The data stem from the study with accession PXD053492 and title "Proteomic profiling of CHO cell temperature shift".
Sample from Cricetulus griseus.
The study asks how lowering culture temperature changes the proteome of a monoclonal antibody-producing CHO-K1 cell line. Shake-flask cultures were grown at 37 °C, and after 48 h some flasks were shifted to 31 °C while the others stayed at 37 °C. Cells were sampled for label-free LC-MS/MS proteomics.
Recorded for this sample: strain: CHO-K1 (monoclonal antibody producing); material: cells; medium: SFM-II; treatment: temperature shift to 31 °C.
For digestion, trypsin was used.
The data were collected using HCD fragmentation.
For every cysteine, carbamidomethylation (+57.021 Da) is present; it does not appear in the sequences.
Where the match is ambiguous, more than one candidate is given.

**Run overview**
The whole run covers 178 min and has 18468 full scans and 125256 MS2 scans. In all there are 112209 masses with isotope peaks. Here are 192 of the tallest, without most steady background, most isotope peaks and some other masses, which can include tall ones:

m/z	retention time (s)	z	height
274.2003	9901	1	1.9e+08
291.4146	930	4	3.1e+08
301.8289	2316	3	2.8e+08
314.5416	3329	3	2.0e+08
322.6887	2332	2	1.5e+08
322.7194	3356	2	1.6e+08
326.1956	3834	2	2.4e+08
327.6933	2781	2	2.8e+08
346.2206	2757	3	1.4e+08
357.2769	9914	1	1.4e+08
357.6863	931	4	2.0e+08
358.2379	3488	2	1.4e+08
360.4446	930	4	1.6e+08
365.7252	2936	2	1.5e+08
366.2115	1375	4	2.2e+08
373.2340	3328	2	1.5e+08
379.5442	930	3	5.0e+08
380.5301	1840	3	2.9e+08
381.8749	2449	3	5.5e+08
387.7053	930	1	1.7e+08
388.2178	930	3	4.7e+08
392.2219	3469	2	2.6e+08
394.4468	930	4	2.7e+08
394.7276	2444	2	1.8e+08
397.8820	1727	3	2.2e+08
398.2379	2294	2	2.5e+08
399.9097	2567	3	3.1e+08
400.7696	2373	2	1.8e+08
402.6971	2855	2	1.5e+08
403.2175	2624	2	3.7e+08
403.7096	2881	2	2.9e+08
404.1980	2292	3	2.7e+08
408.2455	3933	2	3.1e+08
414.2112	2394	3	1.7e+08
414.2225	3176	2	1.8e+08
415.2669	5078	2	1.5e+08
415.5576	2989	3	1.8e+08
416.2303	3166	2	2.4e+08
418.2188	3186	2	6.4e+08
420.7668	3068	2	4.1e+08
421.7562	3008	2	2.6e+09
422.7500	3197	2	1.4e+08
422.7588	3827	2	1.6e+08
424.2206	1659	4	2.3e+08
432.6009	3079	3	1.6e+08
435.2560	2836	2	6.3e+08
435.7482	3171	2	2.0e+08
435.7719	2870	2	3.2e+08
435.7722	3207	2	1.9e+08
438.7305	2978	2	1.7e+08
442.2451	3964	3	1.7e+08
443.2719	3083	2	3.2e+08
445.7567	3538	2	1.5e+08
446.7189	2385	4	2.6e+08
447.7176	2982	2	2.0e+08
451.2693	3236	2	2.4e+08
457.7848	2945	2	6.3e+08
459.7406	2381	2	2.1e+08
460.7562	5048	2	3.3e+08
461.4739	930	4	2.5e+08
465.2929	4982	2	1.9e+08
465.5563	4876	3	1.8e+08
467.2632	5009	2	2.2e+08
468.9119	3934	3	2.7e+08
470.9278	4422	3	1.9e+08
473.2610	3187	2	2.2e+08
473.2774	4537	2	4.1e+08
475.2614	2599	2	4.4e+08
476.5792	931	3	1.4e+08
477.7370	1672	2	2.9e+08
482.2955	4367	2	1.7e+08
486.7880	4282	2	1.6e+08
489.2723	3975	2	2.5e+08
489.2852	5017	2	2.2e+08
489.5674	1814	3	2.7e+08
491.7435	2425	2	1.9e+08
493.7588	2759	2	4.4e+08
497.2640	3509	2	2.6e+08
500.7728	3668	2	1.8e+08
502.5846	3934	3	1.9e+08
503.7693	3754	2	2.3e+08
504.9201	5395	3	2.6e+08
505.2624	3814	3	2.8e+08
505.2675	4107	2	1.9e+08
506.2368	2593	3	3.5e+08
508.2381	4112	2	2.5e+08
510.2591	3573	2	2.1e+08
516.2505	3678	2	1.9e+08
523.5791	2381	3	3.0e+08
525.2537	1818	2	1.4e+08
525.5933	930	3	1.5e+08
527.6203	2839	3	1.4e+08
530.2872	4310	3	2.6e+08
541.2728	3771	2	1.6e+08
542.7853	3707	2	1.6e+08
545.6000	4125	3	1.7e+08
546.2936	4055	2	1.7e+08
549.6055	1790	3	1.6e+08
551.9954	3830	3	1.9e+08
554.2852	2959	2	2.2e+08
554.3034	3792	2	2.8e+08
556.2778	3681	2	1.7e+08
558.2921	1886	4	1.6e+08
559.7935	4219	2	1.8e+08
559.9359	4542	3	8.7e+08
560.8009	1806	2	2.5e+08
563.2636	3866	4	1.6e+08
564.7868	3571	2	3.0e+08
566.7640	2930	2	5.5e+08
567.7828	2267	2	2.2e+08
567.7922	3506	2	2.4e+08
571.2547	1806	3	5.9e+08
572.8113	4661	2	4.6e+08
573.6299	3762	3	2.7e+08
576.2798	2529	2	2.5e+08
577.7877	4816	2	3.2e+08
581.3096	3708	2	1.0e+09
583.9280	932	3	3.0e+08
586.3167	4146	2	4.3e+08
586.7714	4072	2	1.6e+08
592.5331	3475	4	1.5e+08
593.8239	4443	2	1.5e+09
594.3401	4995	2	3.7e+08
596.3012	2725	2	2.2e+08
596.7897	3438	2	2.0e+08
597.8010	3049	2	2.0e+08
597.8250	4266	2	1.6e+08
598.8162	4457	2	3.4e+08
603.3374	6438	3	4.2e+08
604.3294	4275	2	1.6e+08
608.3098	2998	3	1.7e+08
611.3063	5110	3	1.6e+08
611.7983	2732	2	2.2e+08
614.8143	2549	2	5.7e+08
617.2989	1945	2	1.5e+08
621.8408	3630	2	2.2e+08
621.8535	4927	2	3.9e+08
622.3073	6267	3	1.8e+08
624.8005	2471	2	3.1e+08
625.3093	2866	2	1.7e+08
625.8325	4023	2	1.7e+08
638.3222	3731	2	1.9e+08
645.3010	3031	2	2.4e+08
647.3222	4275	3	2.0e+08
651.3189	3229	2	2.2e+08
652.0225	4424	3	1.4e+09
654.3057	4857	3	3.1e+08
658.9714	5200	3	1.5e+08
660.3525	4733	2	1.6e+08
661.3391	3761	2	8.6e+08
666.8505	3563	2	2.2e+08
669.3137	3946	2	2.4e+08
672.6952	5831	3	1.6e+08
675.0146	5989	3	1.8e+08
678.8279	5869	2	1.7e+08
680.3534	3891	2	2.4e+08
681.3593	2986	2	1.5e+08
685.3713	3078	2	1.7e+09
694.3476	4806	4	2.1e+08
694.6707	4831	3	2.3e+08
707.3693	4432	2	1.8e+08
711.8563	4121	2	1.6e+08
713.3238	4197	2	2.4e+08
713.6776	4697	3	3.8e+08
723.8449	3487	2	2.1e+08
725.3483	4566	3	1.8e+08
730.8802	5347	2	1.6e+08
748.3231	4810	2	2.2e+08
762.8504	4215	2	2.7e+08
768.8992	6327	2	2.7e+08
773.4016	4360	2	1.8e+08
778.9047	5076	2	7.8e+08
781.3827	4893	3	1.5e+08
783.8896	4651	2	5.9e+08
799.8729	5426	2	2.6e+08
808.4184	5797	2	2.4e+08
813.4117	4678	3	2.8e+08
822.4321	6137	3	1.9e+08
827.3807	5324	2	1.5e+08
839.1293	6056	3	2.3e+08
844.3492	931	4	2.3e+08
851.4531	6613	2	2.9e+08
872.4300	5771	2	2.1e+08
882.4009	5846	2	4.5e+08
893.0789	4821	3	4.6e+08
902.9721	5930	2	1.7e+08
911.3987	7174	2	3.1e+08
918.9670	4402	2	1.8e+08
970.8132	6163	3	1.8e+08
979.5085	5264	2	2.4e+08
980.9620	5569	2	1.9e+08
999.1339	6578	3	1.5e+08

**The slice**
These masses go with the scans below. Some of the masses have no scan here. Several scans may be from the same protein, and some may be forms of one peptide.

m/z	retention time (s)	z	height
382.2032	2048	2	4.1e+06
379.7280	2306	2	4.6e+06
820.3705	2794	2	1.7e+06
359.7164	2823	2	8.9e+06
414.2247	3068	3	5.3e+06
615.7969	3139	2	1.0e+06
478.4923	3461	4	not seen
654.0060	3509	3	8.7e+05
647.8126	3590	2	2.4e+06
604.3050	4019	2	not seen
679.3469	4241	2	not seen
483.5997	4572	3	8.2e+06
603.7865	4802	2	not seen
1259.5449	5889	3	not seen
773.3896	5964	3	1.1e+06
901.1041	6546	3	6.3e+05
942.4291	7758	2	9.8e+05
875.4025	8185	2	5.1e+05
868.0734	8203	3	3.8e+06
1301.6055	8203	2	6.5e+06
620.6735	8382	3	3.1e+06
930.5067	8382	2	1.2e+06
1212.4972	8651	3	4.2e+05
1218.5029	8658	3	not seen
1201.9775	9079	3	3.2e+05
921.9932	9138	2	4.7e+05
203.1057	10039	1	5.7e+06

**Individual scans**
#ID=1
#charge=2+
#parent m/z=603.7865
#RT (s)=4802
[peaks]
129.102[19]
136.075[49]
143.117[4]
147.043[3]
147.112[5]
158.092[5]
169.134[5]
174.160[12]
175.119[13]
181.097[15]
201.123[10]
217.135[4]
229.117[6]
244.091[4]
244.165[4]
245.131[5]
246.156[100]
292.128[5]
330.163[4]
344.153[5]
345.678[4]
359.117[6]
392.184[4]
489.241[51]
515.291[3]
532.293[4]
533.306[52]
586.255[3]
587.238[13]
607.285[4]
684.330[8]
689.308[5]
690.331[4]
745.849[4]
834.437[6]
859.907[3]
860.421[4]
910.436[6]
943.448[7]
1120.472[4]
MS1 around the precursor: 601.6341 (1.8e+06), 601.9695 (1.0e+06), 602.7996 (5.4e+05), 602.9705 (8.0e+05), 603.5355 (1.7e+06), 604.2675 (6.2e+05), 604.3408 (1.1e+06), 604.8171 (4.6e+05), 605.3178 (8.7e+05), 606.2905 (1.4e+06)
Labelled peaks: y1-NH3 158.092, y1 175.119, a2 217.135, b2 245.131, y6 684.330
Likeliest peptide: LMFMPADEPR
Match confidence: 90%
From: Suppressor APC domain-containing protein 2 isoform X3 (Sapcd2, A0A9J7JSS7)

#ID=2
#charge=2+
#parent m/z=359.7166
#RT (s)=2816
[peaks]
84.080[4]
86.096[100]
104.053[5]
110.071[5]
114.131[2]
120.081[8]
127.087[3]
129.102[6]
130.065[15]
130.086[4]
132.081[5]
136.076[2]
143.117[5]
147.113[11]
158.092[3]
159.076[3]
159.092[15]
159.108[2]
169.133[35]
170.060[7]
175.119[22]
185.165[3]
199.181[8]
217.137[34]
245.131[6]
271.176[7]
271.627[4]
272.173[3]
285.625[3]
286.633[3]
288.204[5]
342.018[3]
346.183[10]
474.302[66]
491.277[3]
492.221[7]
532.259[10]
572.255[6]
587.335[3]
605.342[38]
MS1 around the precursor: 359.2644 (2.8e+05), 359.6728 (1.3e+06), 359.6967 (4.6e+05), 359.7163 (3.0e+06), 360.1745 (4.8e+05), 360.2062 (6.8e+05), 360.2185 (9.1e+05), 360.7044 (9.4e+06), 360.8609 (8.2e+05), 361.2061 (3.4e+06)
Labelled peaks: no ion series assigned
Likeliest peptide: not identified

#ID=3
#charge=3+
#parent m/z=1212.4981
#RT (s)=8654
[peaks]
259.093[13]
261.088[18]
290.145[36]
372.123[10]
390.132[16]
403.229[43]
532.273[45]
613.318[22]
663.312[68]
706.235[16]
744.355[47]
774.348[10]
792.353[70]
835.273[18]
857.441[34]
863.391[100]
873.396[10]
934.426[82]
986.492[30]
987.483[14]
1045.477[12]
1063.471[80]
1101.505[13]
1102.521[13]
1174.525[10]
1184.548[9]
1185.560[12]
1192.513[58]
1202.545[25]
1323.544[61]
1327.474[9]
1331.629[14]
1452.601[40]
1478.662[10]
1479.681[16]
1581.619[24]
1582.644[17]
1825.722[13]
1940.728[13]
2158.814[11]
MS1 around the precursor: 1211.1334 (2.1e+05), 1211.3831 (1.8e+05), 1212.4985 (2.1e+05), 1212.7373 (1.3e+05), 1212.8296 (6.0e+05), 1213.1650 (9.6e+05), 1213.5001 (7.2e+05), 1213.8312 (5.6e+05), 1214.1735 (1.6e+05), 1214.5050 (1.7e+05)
Labelled peaks: int(EE) 259.093, int(EM) 261.088, y2 290.145, int(EEM-H2O) 372.123, int(EEM) 390.132, y3 403.229, y4 532.273, b6 613.318, y5 663.312, b7 744.355, y6-H2O 774.348, y6 792.353, b8 857.441, y7 863.391, y8 934.426, b9 986.492, y9 1063.471, b10 1101.505, b11-H2O 1184.548, b11-H2O 13C 1185.560, y10 1192.513, b11 1202.545, y11 1323.544, b12-H2O 1331.629, y12 1452.601, b13 1478.662
Likeliest peptide: AGIIEEMLEDTFESMDDQEEMEEAAEMEIDR
Match confidence: 99%
From: RING finger protein 103 (I79_010850, G3HJK3)

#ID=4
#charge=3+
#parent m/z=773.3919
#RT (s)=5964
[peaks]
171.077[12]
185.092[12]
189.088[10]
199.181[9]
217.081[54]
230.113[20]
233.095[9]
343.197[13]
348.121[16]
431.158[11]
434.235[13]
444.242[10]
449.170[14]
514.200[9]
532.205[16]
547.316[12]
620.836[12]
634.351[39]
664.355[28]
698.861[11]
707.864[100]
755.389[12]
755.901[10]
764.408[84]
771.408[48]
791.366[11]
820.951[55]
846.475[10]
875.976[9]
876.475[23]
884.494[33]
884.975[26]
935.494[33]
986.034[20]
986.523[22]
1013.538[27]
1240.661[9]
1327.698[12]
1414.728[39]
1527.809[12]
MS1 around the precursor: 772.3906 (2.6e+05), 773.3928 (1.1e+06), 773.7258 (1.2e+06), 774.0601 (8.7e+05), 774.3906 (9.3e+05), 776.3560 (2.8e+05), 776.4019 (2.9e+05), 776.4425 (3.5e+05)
Labelled peaks: a2 189.088, b2 217.081, int(TQ) 230.113, int(MT) 233.095, int(TQL) 343.197, b3 348.121, b4-H2O 431.158, y4 434.235, int(TTQL) 444.242, b4 449.170, b5-H2O 532.205, y5 547.316, y11++ 620.836, y6 634.351, y12++ 664.355, y13-H2O++ 698.861, y13++ 707.864, y14-NH3++ 755.901, y14++ 764.408, y7 771.408, b7 791.366, y15++ 820.951, y16-H2O++ 875.976, y16-NH3++ 876.475, y8 884.494, y16++ 884.975, y17++ 935.494, y18++ 986.034, y9 1013.538, y11 1240.661, y12 1327.698, y13 1414.728, y14 1527.809
Likeliest peptide: TDMTTQLISSNLELHSLTTGR
Match confidence: 99%
From: Proteasome subunit beta (Psmb7, G3I9D3)

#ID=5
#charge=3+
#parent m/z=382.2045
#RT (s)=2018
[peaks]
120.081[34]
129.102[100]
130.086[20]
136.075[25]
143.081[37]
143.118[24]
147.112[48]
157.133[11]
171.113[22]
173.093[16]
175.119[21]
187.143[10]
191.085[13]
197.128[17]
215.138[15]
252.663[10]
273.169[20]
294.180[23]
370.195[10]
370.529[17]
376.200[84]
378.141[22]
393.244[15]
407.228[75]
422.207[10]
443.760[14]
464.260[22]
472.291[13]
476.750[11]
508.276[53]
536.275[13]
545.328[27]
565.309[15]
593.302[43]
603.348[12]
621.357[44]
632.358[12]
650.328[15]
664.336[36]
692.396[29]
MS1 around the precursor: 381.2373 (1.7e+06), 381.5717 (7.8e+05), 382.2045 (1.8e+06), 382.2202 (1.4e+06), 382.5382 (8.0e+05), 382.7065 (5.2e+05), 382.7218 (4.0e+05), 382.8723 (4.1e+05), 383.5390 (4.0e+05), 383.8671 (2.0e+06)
Labelled peaks: imm. F 120.081, y1-H2O 129.102, y1-NH3 130.086, y1 147.112, y3++ 197.128, y4-NH3++ 252.663, y2 294.180, parent-H2O+++ 376.200, b3-H2O 378.141, y3 393.244, y7++ 443.760, y8++ 508.276
Likeliest peptide: EEHIDKVFK
Match confidence: 95%
From: Alpha-taxilin (Txlna, G3H949)

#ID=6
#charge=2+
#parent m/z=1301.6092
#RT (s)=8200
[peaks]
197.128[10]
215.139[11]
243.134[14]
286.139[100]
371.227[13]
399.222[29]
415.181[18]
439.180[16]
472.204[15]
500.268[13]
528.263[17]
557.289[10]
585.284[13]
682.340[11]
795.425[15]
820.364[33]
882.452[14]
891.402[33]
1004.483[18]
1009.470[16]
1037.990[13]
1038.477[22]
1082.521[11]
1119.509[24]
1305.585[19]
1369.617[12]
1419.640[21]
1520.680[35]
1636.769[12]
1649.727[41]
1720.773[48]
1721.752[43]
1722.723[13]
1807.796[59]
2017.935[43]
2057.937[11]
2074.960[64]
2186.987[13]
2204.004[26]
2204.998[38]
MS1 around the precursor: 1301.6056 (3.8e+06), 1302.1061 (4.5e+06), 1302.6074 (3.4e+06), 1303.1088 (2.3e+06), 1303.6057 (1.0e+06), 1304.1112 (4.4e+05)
Labelled peaks: int(EI-CO) 215.139, int(EI) 243.134, b3 286.139, a4 371.227, b4 399.222, y4 439.180, a5 500.268, b5 528.263, a6 557.289, b6 585.284, b7 682.340, b8 795.425, y7 820.364, b9 882.452, y8 891.402, y9 1004.483, y18++ 1009.470, y19++ 1037.990, b11 1082.521, y10 1119.509, y11 1305.585, y12 1419.640, y13 1520.680, y14 1649.727, y15 1720.773, y16 1807.796, y18 2017.935, y19-NH3 2057.937, y19 2074.960, y20-NH3 2186.987, y20 2204.004, y20 13C 2204.998
Likeliest peptide: GVEIEGPLSAETNWDIAHMISGFE
Match confidence: 99%
From: Proteasome subunit beta (Psmb4, G3H303)

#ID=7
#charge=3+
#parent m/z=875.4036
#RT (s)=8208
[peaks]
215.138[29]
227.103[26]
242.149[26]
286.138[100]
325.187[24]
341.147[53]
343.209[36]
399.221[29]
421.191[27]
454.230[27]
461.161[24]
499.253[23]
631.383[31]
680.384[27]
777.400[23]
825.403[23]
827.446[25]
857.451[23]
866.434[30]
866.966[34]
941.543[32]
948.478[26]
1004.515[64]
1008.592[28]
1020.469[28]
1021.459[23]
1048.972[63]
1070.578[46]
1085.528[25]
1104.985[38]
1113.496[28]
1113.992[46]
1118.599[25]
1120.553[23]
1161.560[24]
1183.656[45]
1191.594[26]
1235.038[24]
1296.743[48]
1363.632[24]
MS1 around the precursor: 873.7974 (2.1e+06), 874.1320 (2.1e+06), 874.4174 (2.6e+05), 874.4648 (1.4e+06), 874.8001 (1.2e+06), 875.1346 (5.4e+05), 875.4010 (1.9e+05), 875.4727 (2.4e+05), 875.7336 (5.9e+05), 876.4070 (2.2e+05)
Labelled peaks: b3 286.138, b4 399.221, y4 461.161, b8-H2O 777.400, y18++ 1020.469, y19++ 1048.972, y20-NH3++ 1104.985, y20++ 1113.496, y20++ 13C 1113.992
Likeliest peptide: GVEIEGPLSAETNWDIAHMISGFE with a sodium ion in place of a proton (+21.982 Da) (unlocalised)
Match confidence: 40%
From: Proteasome subunit beta (Psmb4, G3H303), if the peptide is right

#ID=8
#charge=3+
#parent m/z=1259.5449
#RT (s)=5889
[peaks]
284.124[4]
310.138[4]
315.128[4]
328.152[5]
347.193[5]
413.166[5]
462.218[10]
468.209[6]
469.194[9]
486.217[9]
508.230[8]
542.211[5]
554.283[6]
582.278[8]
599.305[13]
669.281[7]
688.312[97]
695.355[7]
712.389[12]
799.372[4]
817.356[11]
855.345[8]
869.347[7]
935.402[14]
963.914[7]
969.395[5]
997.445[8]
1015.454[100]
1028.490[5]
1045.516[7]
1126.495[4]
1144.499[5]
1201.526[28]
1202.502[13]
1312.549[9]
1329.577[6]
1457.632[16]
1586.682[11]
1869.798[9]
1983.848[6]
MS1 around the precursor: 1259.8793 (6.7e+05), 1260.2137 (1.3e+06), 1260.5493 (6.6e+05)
Labelled peaks: int(PGE) 284.124, int(EPT-H2O) 310.138, int(QGE) 315.128, int(EPT) 328.152, y3 347.193, int(PGEE) 413.166, y4 462.218, b4-H2O 468.209, b4-NH3 469.194, b4 486.217, y9++ 508.230, int(PEDAE) 542.211, b5-NH3 582.278, b5 599.305, y6 688.312, b6-NH3 695.355, b6 712.389, y7 817.356, y18++ 935.402, y19++ 963.914, y9-H2O 997.445, y9 1015.454, b9-H2O 1045.516, y10-H2O 1126.495, y10 1144.499, y11 1201.526, y12-NH3 1312.549, y12 1329.577, y14 1457.632, y15 1586.682, y18 1869.798, y20 1983.848
Likeliest peptide: QLEDILSTYCVDNNQGGPGEEGAQGEPTEPEDAEK
Match confidence: 90%
From: Alpha-taxilin (Txlna, G3H949)

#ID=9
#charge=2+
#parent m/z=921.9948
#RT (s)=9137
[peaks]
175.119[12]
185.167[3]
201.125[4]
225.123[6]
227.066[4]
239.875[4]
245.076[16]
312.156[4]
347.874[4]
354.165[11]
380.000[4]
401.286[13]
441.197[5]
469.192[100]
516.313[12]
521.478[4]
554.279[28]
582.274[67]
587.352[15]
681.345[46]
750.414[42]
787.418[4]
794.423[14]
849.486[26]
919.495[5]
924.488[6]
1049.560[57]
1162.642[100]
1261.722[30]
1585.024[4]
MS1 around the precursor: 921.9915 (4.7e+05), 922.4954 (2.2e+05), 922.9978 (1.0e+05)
Labelled peaks: y1 175.119, b2 225.123, int(ED-H2O) 227.066, int(ED) 245.076, b3 354.165, y3 401.286, a4 441.197, b4 469.192, y4 516.313, a5 554.279, b5 582.274, y5 587.352, b6 681.345, y6 750.414, b7 794.423, y7 849.486, y9 1049.560, y10 1162.642, y11 1261.722
Likeliest peptide: (-17.03)-QLEDLVIEAVYADILR
Match confidence: 99%
From: COP9 signalosome complex subunit 7a (Cops7a, G3GUN6)

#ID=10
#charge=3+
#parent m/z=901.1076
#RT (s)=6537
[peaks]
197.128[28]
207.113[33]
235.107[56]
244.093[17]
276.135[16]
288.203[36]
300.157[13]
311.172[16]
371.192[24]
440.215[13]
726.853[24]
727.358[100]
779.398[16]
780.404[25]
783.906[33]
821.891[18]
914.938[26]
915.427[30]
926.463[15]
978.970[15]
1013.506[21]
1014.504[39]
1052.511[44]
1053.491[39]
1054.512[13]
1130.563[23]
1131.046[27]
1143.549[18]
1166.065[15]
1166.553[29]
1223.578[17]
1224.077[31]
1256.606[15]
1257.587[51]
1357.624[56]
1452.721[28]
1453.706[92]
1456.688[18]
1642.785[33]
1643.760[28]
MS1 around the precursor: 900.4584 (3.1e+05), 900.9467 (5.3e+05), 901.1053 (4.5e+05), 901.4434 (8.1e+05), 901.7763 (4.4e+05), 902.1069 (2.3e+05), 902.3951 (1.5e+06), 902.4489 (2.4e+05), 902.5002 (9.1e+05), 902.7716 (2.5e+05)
Labelled peaks: int(DAG) 244.093, int(ALD) 300.157, b4 371.192, y14++ 821.891, y16++ 914.938, y17++ 978.970, y18++ 1052.511, y9 1054.512, y21++ 1166.065, y22++ 1223.578, y22++ 13C 1224.077, y12 1357.624, y13 1456.688, y14 1642.785
Likeliest peptide: AALDAGVFQSVWVSTDHDEIENVAK
Match confidence: 90%
From: N-acylneuraminate cytidylyltransferase (A0A8C2MX34)

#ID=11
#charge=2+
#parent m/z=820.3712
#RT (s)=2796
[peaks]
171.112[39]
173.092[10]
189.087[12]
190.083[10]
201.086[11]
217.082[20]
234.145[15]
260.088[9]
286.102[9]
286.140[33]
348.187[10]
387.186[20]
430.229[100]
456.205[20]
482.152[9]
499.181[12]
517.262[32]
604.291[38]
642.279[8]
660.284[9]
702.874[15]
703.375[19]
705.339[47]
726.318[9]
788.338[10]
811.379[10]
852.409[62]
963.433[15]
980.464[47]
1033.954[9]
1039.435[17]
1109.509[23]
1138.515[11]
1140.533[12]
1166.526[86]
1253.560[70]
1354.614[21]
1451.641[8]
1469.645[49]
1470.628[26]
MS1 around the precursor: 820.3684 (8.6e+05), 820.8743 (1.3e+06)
Labelled peaks: b2 171.112, int(TS) 189.087, int(DT) 217.082, b3 286.140, b4 387.186, y4 430.229, b5-H2O 456.205, y5 517.262, y6 604.291, b7-H2O 642.279, b7 660.284, y7 705.339, y14-H2O++ 726.318, b8 788.338, parent-H2O++ 811.379, y8 852.409, y9-NH3 963.433, y9 980.464, y10 1109.509, y11 1166.526, y12 1253.560, y13 1354.614, y14-H2O 1451.641, y14 1469.645
Likeliest peptide: AVDTSGEQFTSSPGEK
Match confidence: 99%
From: KDEL motif-containing protein 1 (H671_2g5847, A0A061IJC9)

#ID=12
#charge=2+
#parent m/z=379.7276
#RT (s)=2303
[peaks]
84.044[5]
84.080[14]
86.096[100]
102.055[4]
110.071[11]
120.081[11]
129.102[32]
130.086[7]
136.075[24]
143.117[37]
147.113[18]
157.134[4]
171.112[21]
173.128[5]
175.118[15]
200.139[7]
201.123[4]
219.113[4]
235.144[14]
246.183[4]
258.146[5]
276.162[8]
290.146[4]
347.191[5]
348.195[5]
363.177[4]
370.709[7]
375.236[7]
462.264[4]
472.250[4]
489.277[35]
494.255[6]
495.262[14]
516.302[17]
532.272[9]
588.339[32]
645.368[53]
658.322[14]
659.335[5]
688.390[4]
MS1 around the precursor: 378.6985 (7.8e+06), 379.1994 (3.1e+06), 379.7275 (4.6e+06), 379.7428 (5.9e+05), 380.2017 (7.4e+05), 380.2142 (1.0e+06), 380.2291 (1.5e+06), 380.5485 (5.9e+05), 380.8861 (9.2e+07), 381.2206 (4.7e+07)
Labelled peaks: imm. L/I 86.096, a2 143.117, b2 171.112, int(VT-CO) 173.128, y1 175.118, int(VT) 201.123, y2 276.162, y3 375.236, y4-NH3 472.250, y4 489.277, y5 588.339, y6 645.368
Likeliest peptide: LGVNVTR
Match confidence: 99%
From: Pyrroline-5-carboxylate reductase (Pycr2, G3HV63)

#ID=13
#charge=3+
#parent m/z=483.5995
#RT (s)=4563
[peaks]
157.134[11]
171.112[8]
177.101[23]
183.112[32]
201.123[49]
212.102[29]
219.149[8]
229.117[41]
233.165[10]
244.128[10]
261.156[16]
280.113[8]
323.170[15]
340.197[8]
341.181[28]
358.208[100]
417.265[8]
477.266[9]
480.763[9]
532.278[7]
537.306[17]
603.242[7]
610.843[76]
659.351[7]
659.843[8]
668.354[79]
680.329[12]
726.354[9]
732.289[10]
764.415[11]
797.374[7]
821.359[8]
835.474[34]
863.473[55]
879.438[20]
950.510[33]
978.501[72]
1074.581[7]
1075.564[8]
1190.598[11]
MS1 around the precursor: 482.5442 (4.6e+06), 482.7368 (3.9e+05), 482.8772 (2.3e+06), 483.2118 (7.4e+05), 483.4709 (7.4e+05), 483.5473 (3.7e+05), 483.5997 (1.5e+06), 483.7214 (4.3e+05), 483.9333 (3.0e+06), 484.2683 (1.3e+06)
Labelled peaks: a2 201.123, int(PN) 212.102, b2 229.117, y2-NH3 244.128, y2 261.156, y3-H2O 340.197, y3-NH3 341.181, y3 358.208, y8++ 480.763, y9++ 537.306, y10++ 610.843, y11-H2O++ 659.351, y11-NH3++ 659.843, y11++ 668.354
Likeliest peptide: LDFLRPYSVPNK
Match confidence: 99%
From: Proteasome subunit beta (Psmb7, G3I9D3)

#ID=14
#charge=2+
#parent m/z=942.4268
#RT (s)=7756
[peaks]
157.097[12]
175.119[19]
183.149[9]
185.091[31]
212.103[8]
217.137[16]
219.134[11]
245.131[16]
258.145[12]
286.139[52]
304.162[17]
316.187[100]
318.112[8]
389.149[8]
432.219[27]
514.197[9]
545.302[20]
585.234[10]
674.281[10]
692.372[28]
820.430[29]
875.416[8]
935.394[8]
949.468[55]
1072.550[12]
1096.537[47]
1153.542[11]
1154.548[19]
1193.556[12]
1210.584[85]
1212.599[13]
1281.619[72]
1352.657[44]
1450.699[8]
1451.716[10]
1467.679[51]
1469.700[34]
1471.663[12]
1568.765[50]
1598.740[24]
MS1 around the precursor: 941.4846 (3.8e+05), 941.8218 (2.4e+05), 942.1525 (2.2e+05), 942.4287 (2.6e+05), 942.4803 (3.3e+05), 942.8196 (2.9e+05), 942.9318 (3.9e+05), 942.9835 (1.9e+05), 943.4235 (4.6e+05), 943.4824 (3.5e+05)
Labelled peaks: no ion series assigned
Likeliest peptide: no peptide assigned

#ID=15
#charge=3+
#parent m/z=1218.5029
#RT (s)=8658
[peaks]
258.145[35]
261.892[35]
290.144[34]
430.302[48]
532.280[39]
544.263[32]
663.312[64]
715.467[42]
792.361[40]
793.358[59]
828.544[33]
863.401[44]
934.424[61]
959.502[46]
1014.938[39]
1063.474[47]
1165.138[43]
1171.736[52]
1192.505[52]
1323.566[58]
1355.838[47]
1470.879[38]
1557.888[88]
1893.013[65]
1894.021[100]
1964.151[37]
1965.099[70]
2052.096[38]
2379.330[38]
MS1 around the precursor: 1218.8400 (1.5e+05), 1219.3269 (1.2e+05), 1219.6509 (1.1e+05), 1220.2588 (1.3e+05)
Labelled peaks: y2 290.144, y4 532.280, y5 663.312, y6 792.361, y6 13C 793.358, y7 863.401, y8 934.424, y9 1063.474, y10 1192.505, y11 1323.566
Likeliest peptide: AGIIEEM(+15.99)LEDTFESMDDQEEMEEAAEMEIDR via the M+2 peak
Match confidence: 55%
Next best: AGIIEEMLEDTFESM(+15.99)DDQEEMEEAAEMEIDR via the M+2 peak, probability 30%
From: RING finger protein 103 (I79_010850, G3HJK3)

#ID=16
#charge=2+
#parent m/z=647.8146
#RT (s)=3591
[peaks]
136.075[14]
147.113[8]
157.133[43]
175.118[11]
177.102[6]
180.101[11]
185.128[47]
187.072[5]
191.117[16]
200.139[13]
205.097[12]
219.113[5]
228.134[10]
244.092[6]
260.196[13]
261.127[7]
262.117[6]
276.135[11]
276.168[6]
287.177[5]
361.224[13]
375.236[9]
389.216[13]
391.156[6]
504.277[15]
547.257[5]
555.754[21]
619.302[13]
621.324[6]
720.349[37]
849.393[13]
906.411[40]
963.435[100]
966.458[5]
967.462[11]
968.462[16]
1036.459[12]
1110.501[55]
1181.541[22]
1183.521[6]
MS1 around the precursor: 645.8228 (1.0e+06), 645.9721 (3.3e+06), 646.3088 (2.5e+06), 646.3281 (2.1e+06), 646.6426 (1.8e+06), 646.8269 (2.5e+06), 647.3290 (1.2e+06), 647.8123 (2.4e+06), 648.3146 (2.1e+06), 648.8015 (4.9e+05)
Labelled peaks: a2 157.133, y1 175.118, int(FG-CO) 177.102, b2 185.128, int(GE) 187.072, int(AF-CO) 191.117, int(FG) 205.097, int(AF) 219.113, int(GGE) 244.092, int(FGG) 262.117, int(AFG) 276.135, y2 276.168, a4 361.224, y3 375.236, b4 389.216, y4 504.277, y10++ 555.754, y5 619.302, y6 720.349, y7 849.393, y8 906.411, y9 963.435, y10 1110.501, y11 1181.541
Likeliest peptide: IAFGGETDEVTR
Match confidence: 99%
From: Aldehyde dehydrogenase (LOC100757658, A0A9J7GDZ1)

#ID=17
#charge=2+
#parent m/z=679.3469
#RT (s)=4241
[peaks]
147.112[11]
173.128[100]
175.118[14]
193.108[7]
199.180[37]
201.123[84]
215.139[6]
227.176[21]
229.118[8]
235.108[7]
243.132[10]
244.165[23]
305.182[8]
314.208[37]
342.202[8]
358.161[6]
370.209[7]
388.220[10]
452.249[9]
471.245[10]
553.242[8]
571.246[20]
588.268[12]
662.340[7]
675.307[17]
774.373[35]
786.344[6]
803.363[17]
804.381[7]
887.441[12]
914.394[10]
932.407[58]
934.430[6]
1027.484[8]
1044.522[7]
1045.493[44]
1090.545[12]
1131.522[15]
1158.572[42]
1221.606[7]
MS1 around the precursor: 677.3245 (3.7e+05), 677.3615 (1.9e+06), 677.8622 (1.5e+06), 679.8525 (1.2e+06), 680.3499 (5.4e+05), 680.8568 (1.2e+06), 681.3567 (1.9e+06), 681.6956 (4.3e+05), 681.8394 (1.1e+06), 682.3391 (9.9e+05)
Labelled peaks: y1 175.118, a2 199.180, b2 227.176, a3 314.208, b3 342.202, int(LDE) 358.161, b4 471.245, y7 774.373, y10 1131.522
Likeliest peptide: ILDEIGADVQER
Match confidence: 80%
From: Pyrroline-5-carboxylate reductase (Pycr2, G3HV63), if the peptide is right

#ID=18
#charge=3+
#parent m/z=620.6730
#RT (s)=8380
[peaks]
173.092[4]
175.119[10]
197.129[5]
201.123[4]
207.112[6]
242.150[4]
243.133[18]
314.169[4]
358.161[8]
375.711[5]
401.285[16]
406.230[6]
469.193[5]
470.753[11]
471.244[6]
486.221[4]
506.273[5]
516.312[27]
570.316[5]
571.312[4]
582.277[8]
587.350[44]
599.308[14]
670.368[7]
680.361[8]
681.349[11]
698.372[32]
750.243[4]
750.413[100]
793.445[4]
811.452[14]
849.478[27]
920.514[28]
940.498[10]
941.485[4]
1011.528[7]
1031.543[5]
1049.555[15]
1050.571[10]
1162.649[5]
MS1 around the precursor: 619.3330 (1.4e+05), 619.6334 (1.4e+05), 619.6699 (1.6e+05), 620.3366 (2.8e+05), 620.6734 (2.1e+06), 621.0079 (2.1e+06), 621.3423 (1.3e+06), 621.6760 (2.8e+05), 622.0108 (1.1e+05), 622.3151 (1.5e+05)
Against scan 9, the neutral mass is about 17.02 Da heavier. The peaks in common include scan 9's y1, y3, y4, y5, y6, y7, y9 and y10. Moved by the same mass: that scan's b2 to 242.150, b4 to 486.221, b5 to 599.308, b6 to 698.372, b7 to 811.452.
Labelled peaks: y1 175.119, b2 242.150, int(LE) 243.133, int(IEA) 314.169, int(LED) 358.161, y6++ 375.711, y3 401.285, b4-NH3 469.193, int(LEDL) 471.244, b4 486.221, y4 516.312, y5-NH3 570.316, b5-NH3 582.277, y5 587.350, b5 599.308, b6-H2O 680.361, b6-NH3 681.349, b6 698.372, y6 750.413, b7-H2O 793.445, b7 811.452, y7 849.478, y8 920.514, b8 940.498, b9 1011.528, y9-H2O 1031.543, y9 1049.555, y10 1162.649
Likeliest peptide: QLEDLVIEAVYADILR
Match confidence: 99%
From: COP9 signalosome complex subunit 7a (Cops7a, G3GUN6)

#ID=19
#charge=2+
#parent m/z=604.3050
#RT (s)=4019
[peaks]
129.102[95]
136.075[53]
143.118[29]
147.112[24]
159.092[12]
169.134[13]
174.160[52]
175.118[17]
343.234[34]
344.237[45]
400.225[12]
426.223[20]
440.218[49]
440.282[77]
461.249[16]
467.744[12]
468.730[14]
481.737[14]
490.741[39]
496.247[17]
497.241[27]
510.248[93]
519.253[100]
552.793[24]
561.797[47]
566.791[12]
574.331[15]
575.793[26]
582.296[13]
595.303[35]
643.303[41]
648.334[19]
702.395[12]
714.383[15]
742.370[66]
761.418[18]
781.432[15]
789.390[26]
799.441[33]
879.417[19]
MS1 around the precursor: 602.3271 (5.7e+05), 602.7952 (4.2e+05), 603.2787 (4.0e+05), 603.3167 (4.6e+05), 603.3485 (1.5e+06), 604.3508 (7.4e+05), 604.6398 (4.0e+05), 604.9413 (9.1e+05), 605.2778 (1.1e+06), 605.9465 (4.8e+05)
Labelled peaks: y1 175.118, y7++ 468.730, y4 595.303, y5 742.370
Likeliest peptide: LASHGFFCLR
Match confidence: 70%
From: KDEL motif-containing protein 1 (H671_2g5847, A0A061IJC9), if the peptide is right

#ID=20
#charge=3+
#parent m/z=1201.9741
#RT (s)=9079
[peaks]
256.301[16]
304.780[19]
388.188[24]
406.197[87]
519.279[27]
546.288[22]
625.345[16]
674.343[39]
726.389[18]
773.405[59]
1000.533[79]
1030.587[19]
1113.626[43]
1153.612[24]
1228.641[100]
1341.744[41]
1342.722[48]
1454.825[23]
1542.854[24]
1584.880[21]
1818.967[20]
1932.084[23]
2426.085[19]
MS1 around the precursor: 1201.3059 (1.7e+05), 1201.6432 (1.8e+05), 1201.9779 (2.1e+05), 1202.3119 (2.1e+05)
Labelled peaks: b3-H2O 388.188, b3 406.197, b4 519.279, y4 546.288, y5 674.343, y6 773.405, y8 1000.533, y9 1113.626, y10 1228.641, y11 1341.744, y12 1454.825
Likeliest peptide: ELYIPSVDLLTAQDLLSFELLDINIVQELER via the M+2 peak
Match confidence: 75%
Next best: ELYIPSVDLLTAQ(+0.98)DLLSFELLDINIVQELER via the M+1 peak, probability 10%
From: Next to BRCA1 gene 1 protein (Nbr1, A0A061I2H1)

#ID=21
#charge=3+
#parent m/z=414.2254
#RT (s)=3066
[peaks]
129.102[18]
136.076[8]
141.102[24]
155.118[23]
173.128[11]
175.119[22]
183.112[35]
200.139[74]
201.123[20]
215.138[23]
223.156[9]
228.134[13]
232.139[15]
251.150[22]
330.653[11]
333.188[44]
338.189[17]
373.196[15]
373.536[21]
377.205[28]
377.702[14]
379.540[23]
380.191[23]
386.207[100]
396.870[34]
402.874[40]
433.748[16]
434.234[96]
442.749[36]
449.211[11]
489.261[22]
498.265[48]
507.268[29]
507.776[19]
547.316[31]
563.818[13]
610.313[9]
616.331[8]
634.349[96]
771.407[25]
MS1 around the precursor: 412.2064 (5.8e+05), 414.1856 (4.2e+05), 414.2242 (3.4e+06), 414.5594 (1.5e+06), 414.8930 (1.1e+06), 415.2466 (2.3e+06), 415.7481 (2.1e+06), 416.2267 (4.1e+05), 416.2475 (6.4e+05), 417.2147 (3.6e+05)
Compared with scan 4, the neutral mass is about 1077.50 Da lighter. Recurring here: scan 4's y4, y5, y6 and y7.
Labelled peaks: int(SL-CO) 173.128, y1 175.119, int(SL-H2O) 183.112, a2 200.139, int(SL) 201.123, int(LT) 215.138, int(LH-CO) 223.156, b2 228.134, y2 232.139, int(LH) 251.150, y3 333.188, y7-H2O++ 377.205, int(ELH) 380.191, y7++ 386.207, y8-H2O++ 433.748, y4 434.234, y8++ 442.749, y9-H2O++ 498.265, y9++ 507.268, y5 547.316, y10++ 563.818, y6-H2O 616.331, y6 634.349, y7 771.407
Likeliest peptide: NLELHSLTTGR
Match confidence: 99%
From: Proteasome subunit beta (Psmb7, G3I9D3)

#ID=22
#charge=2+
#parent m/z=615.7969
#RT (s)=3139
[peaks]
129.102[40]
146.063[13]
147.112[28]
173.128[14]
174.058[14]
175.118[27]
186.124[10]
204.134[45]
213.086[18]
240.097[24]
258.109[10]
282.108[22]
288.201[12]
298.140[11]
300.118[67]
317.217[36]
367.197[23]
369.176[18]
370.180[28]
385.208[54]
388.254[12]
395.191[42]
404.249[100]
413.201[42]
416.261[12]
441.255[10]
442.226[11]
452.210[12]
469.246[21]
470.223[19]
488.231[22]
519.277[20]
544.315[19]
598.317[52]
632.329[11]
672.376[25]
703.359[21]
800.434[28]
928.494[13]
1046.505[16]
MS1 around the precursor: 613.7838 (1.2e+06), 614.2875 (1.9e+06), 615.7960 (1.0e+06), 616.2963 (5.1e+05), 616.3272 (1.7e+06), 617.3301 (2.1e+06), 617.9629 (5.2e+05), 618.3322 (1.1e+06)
Labelled peaks: a1 146.063, b1 174.058, y1 175.118, y2 288.201, y3 416.261, y4 544.315, y5 672.376, y6 800.434, y7 928.494
Likeliest peptide: (+42.01)-MEQQQQQLR
Match confidence: 99%
From: Dynein heavy chain domain-containing protein 1 (H671_3g9023, A0A061IGV7)

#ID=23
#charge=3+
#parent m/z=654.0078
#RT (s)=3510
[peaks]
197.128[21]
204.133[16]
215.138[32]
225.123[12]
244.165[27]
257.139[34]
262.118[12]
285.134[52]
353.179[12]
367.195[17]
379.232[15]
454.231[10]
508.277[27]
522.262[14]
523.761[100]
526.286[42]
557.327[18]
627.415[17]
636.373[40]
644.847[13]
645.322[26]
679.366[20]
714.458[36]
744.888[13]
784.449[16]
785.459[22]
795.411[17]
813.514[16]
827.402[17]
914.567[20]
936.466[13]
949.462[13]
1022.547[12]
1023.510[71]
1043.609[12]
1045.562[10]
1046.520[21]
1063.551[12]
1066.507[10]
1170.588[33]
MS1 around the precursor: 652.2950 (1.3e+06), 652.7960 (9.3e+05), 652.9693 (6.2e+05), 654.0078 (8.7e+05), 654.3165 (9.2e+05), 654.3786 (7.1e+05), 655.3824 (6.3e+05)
Labelled peaks: a2 215.138, b2-H2O 225.123, b3-H2O 353.179, b4-H2O 454.231, y6 627.415, y13++ 679.366, y7 714.458, y14++ 744.888, y15++ 795.411, y8 813.514, y9 914.567, y10 1043.609
Likeliest peptide: ELQTMADQETVSPAAIKK
Match confidence: 90%
From: a variant or close relative of Pyrroline-5-carboxylate reductase (Pycr2, G3HV63)

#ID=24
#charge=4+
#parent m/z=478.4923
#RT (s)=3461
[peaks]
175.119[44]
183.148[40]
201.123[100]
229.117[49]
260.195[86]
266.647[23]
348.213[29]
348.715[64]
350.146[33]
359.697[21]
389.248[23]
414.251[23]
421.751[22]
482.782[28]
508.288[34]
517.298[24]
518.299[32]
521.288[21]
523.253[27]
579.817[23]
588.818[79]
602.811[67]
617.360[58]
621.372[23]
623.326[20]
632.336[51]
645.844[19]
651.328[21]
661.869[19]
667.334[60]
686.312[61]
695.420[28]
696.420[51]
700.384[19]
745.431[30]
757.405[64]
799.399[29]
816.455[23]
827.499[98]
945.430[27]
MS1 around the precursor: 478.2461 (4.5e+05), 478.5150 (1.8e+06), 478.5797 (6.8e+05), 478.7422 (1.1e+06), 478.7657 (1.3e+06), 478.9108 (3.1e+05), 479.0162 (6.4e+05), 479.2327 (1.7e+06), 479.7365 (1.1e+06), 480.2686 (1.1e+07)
Labelled peaks: y1 175.119, y9++ 521.288, y5 632.336, y12++ 661.869, y7 816.455
Likeliest peptide: SCFGHPLAPQALDDVKR
Match confidence: 90%
From: a variant or close relative of Mitochondrial Rho GTPase (Rhot1, A0A9J7H2L4)
Probably co-isolated: KHLEINPDHPIVETLR [z=4] - y3 389.248, b4 508.288, y5 617.360, b5 621.372, y7 827.499

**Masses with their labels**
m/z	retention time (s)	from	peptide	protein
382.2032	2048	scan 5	EEHIDKVFK	Txlna
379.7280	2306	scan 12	LGVNVTR	Pycr2
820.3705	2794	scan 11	AVDTSGEQFTSSPGEK	KDEL motif-containing protein 1 (A0A061IJC9)
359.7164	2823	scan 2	unassigned	-
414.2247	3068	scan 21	NLELHSLTTGR	Psmb7
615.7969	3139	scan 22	(+42.01)-MEQQQQQLR	Dynein heavy chain domain-containing protein 1 (A0A061IGV7)
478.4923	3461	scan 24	SCFGHPLAPQALDDVKR	a variant or close relative of Rhot1
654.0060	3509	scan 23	ELQTMADQETVSPAAIKK	a variant or close relative of Pycr2
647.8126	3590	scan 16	IAFGGETDEVTR	Aldehyde dehydrogenase (A0A9J7GDZ1)
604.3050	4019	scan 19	LASHGFFCLR (uncertain)	KDEL motif-containing protein 1 (A0A061IJC9), if the peptide is right
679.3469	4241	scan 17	ILDEIGADVQER (uncertain)	Pycr2, if the peptide is right
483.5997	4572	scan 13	LDFLRPYSVPNK	Psmb7
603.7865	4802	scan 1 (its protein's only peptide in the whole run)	LMFMPADEPR	Sapcd2 (rests on one peptide)
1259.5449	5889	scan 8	QLEDILSTYCVDNNQGGPGEEGAQGEPTEPEDAEK	Txlna
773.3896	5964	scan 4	TDMTTQLISSNLELHSLTTGR	Psmb7
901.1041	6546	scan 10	AALDAGVFQSVWVSTDHDEIENVAK	N-acylneuraminate cytidylyltransferase (A0A8C2MX34)
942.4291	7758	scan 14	unassigned	-
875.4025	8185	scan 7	GVEIEGPLSAETNWDIAHMISGFE with a sodium ion in place of a proton (+21.982 Da) (unlocalised) (only a guess)	Psmb4, if the peptide is right
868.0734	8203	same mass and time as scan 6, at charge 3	GVEIEGPLSAETNWDIAHMISGFE	Psmb4
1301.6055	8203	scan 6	GVEIEGPLSAETNWDIAHMISGFE	Psmb4
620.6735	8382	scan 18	QLEDLVIEAVYADILR	Cops7a
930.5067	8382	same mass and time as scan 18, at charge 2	QLEDLVIEAVYADILR	Cops7a
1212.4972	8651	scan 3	AGIIEEMLEDTFESMDDQEEMEEAAEMEIDR	RING finger protein 103 (G3HJK3)
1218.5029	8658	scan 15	AGIIEEM(+15.99)LEDTFESMDDQEEMEEAAEMEIDR via the M+2 peak (site uncertain)	RING finger protein 103 (G3HJK3)
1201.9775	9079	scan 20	ELYIPSVDLLTAQDLLSFELLDINIVQELER via the M+2 peak (uncertain)	Nbr1
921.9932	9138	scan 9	(-17.03)-QLEDLVIEAVYADILR	Cops7a
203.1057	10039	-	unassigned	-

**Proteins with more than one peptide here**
- Scans 4, 13 and 21: 3 peptides of Proteasome subunit beta (Psmb7, G3I9D3). These scans cover residues 95-115 and 226-237 of its 277 residues.
- Scans 5 and 8: 2 peptides of Alpha-taxilin (Txlna, G3H949). These scans cover residues 77-111 and 320-328 of its 557 residues.
- Scans 12 and 23: 2 peptides of Pyrroline-5-carboxylate reductase (Pycr2, G3HV63) or of its close relatives. Scan 17 may belong here too.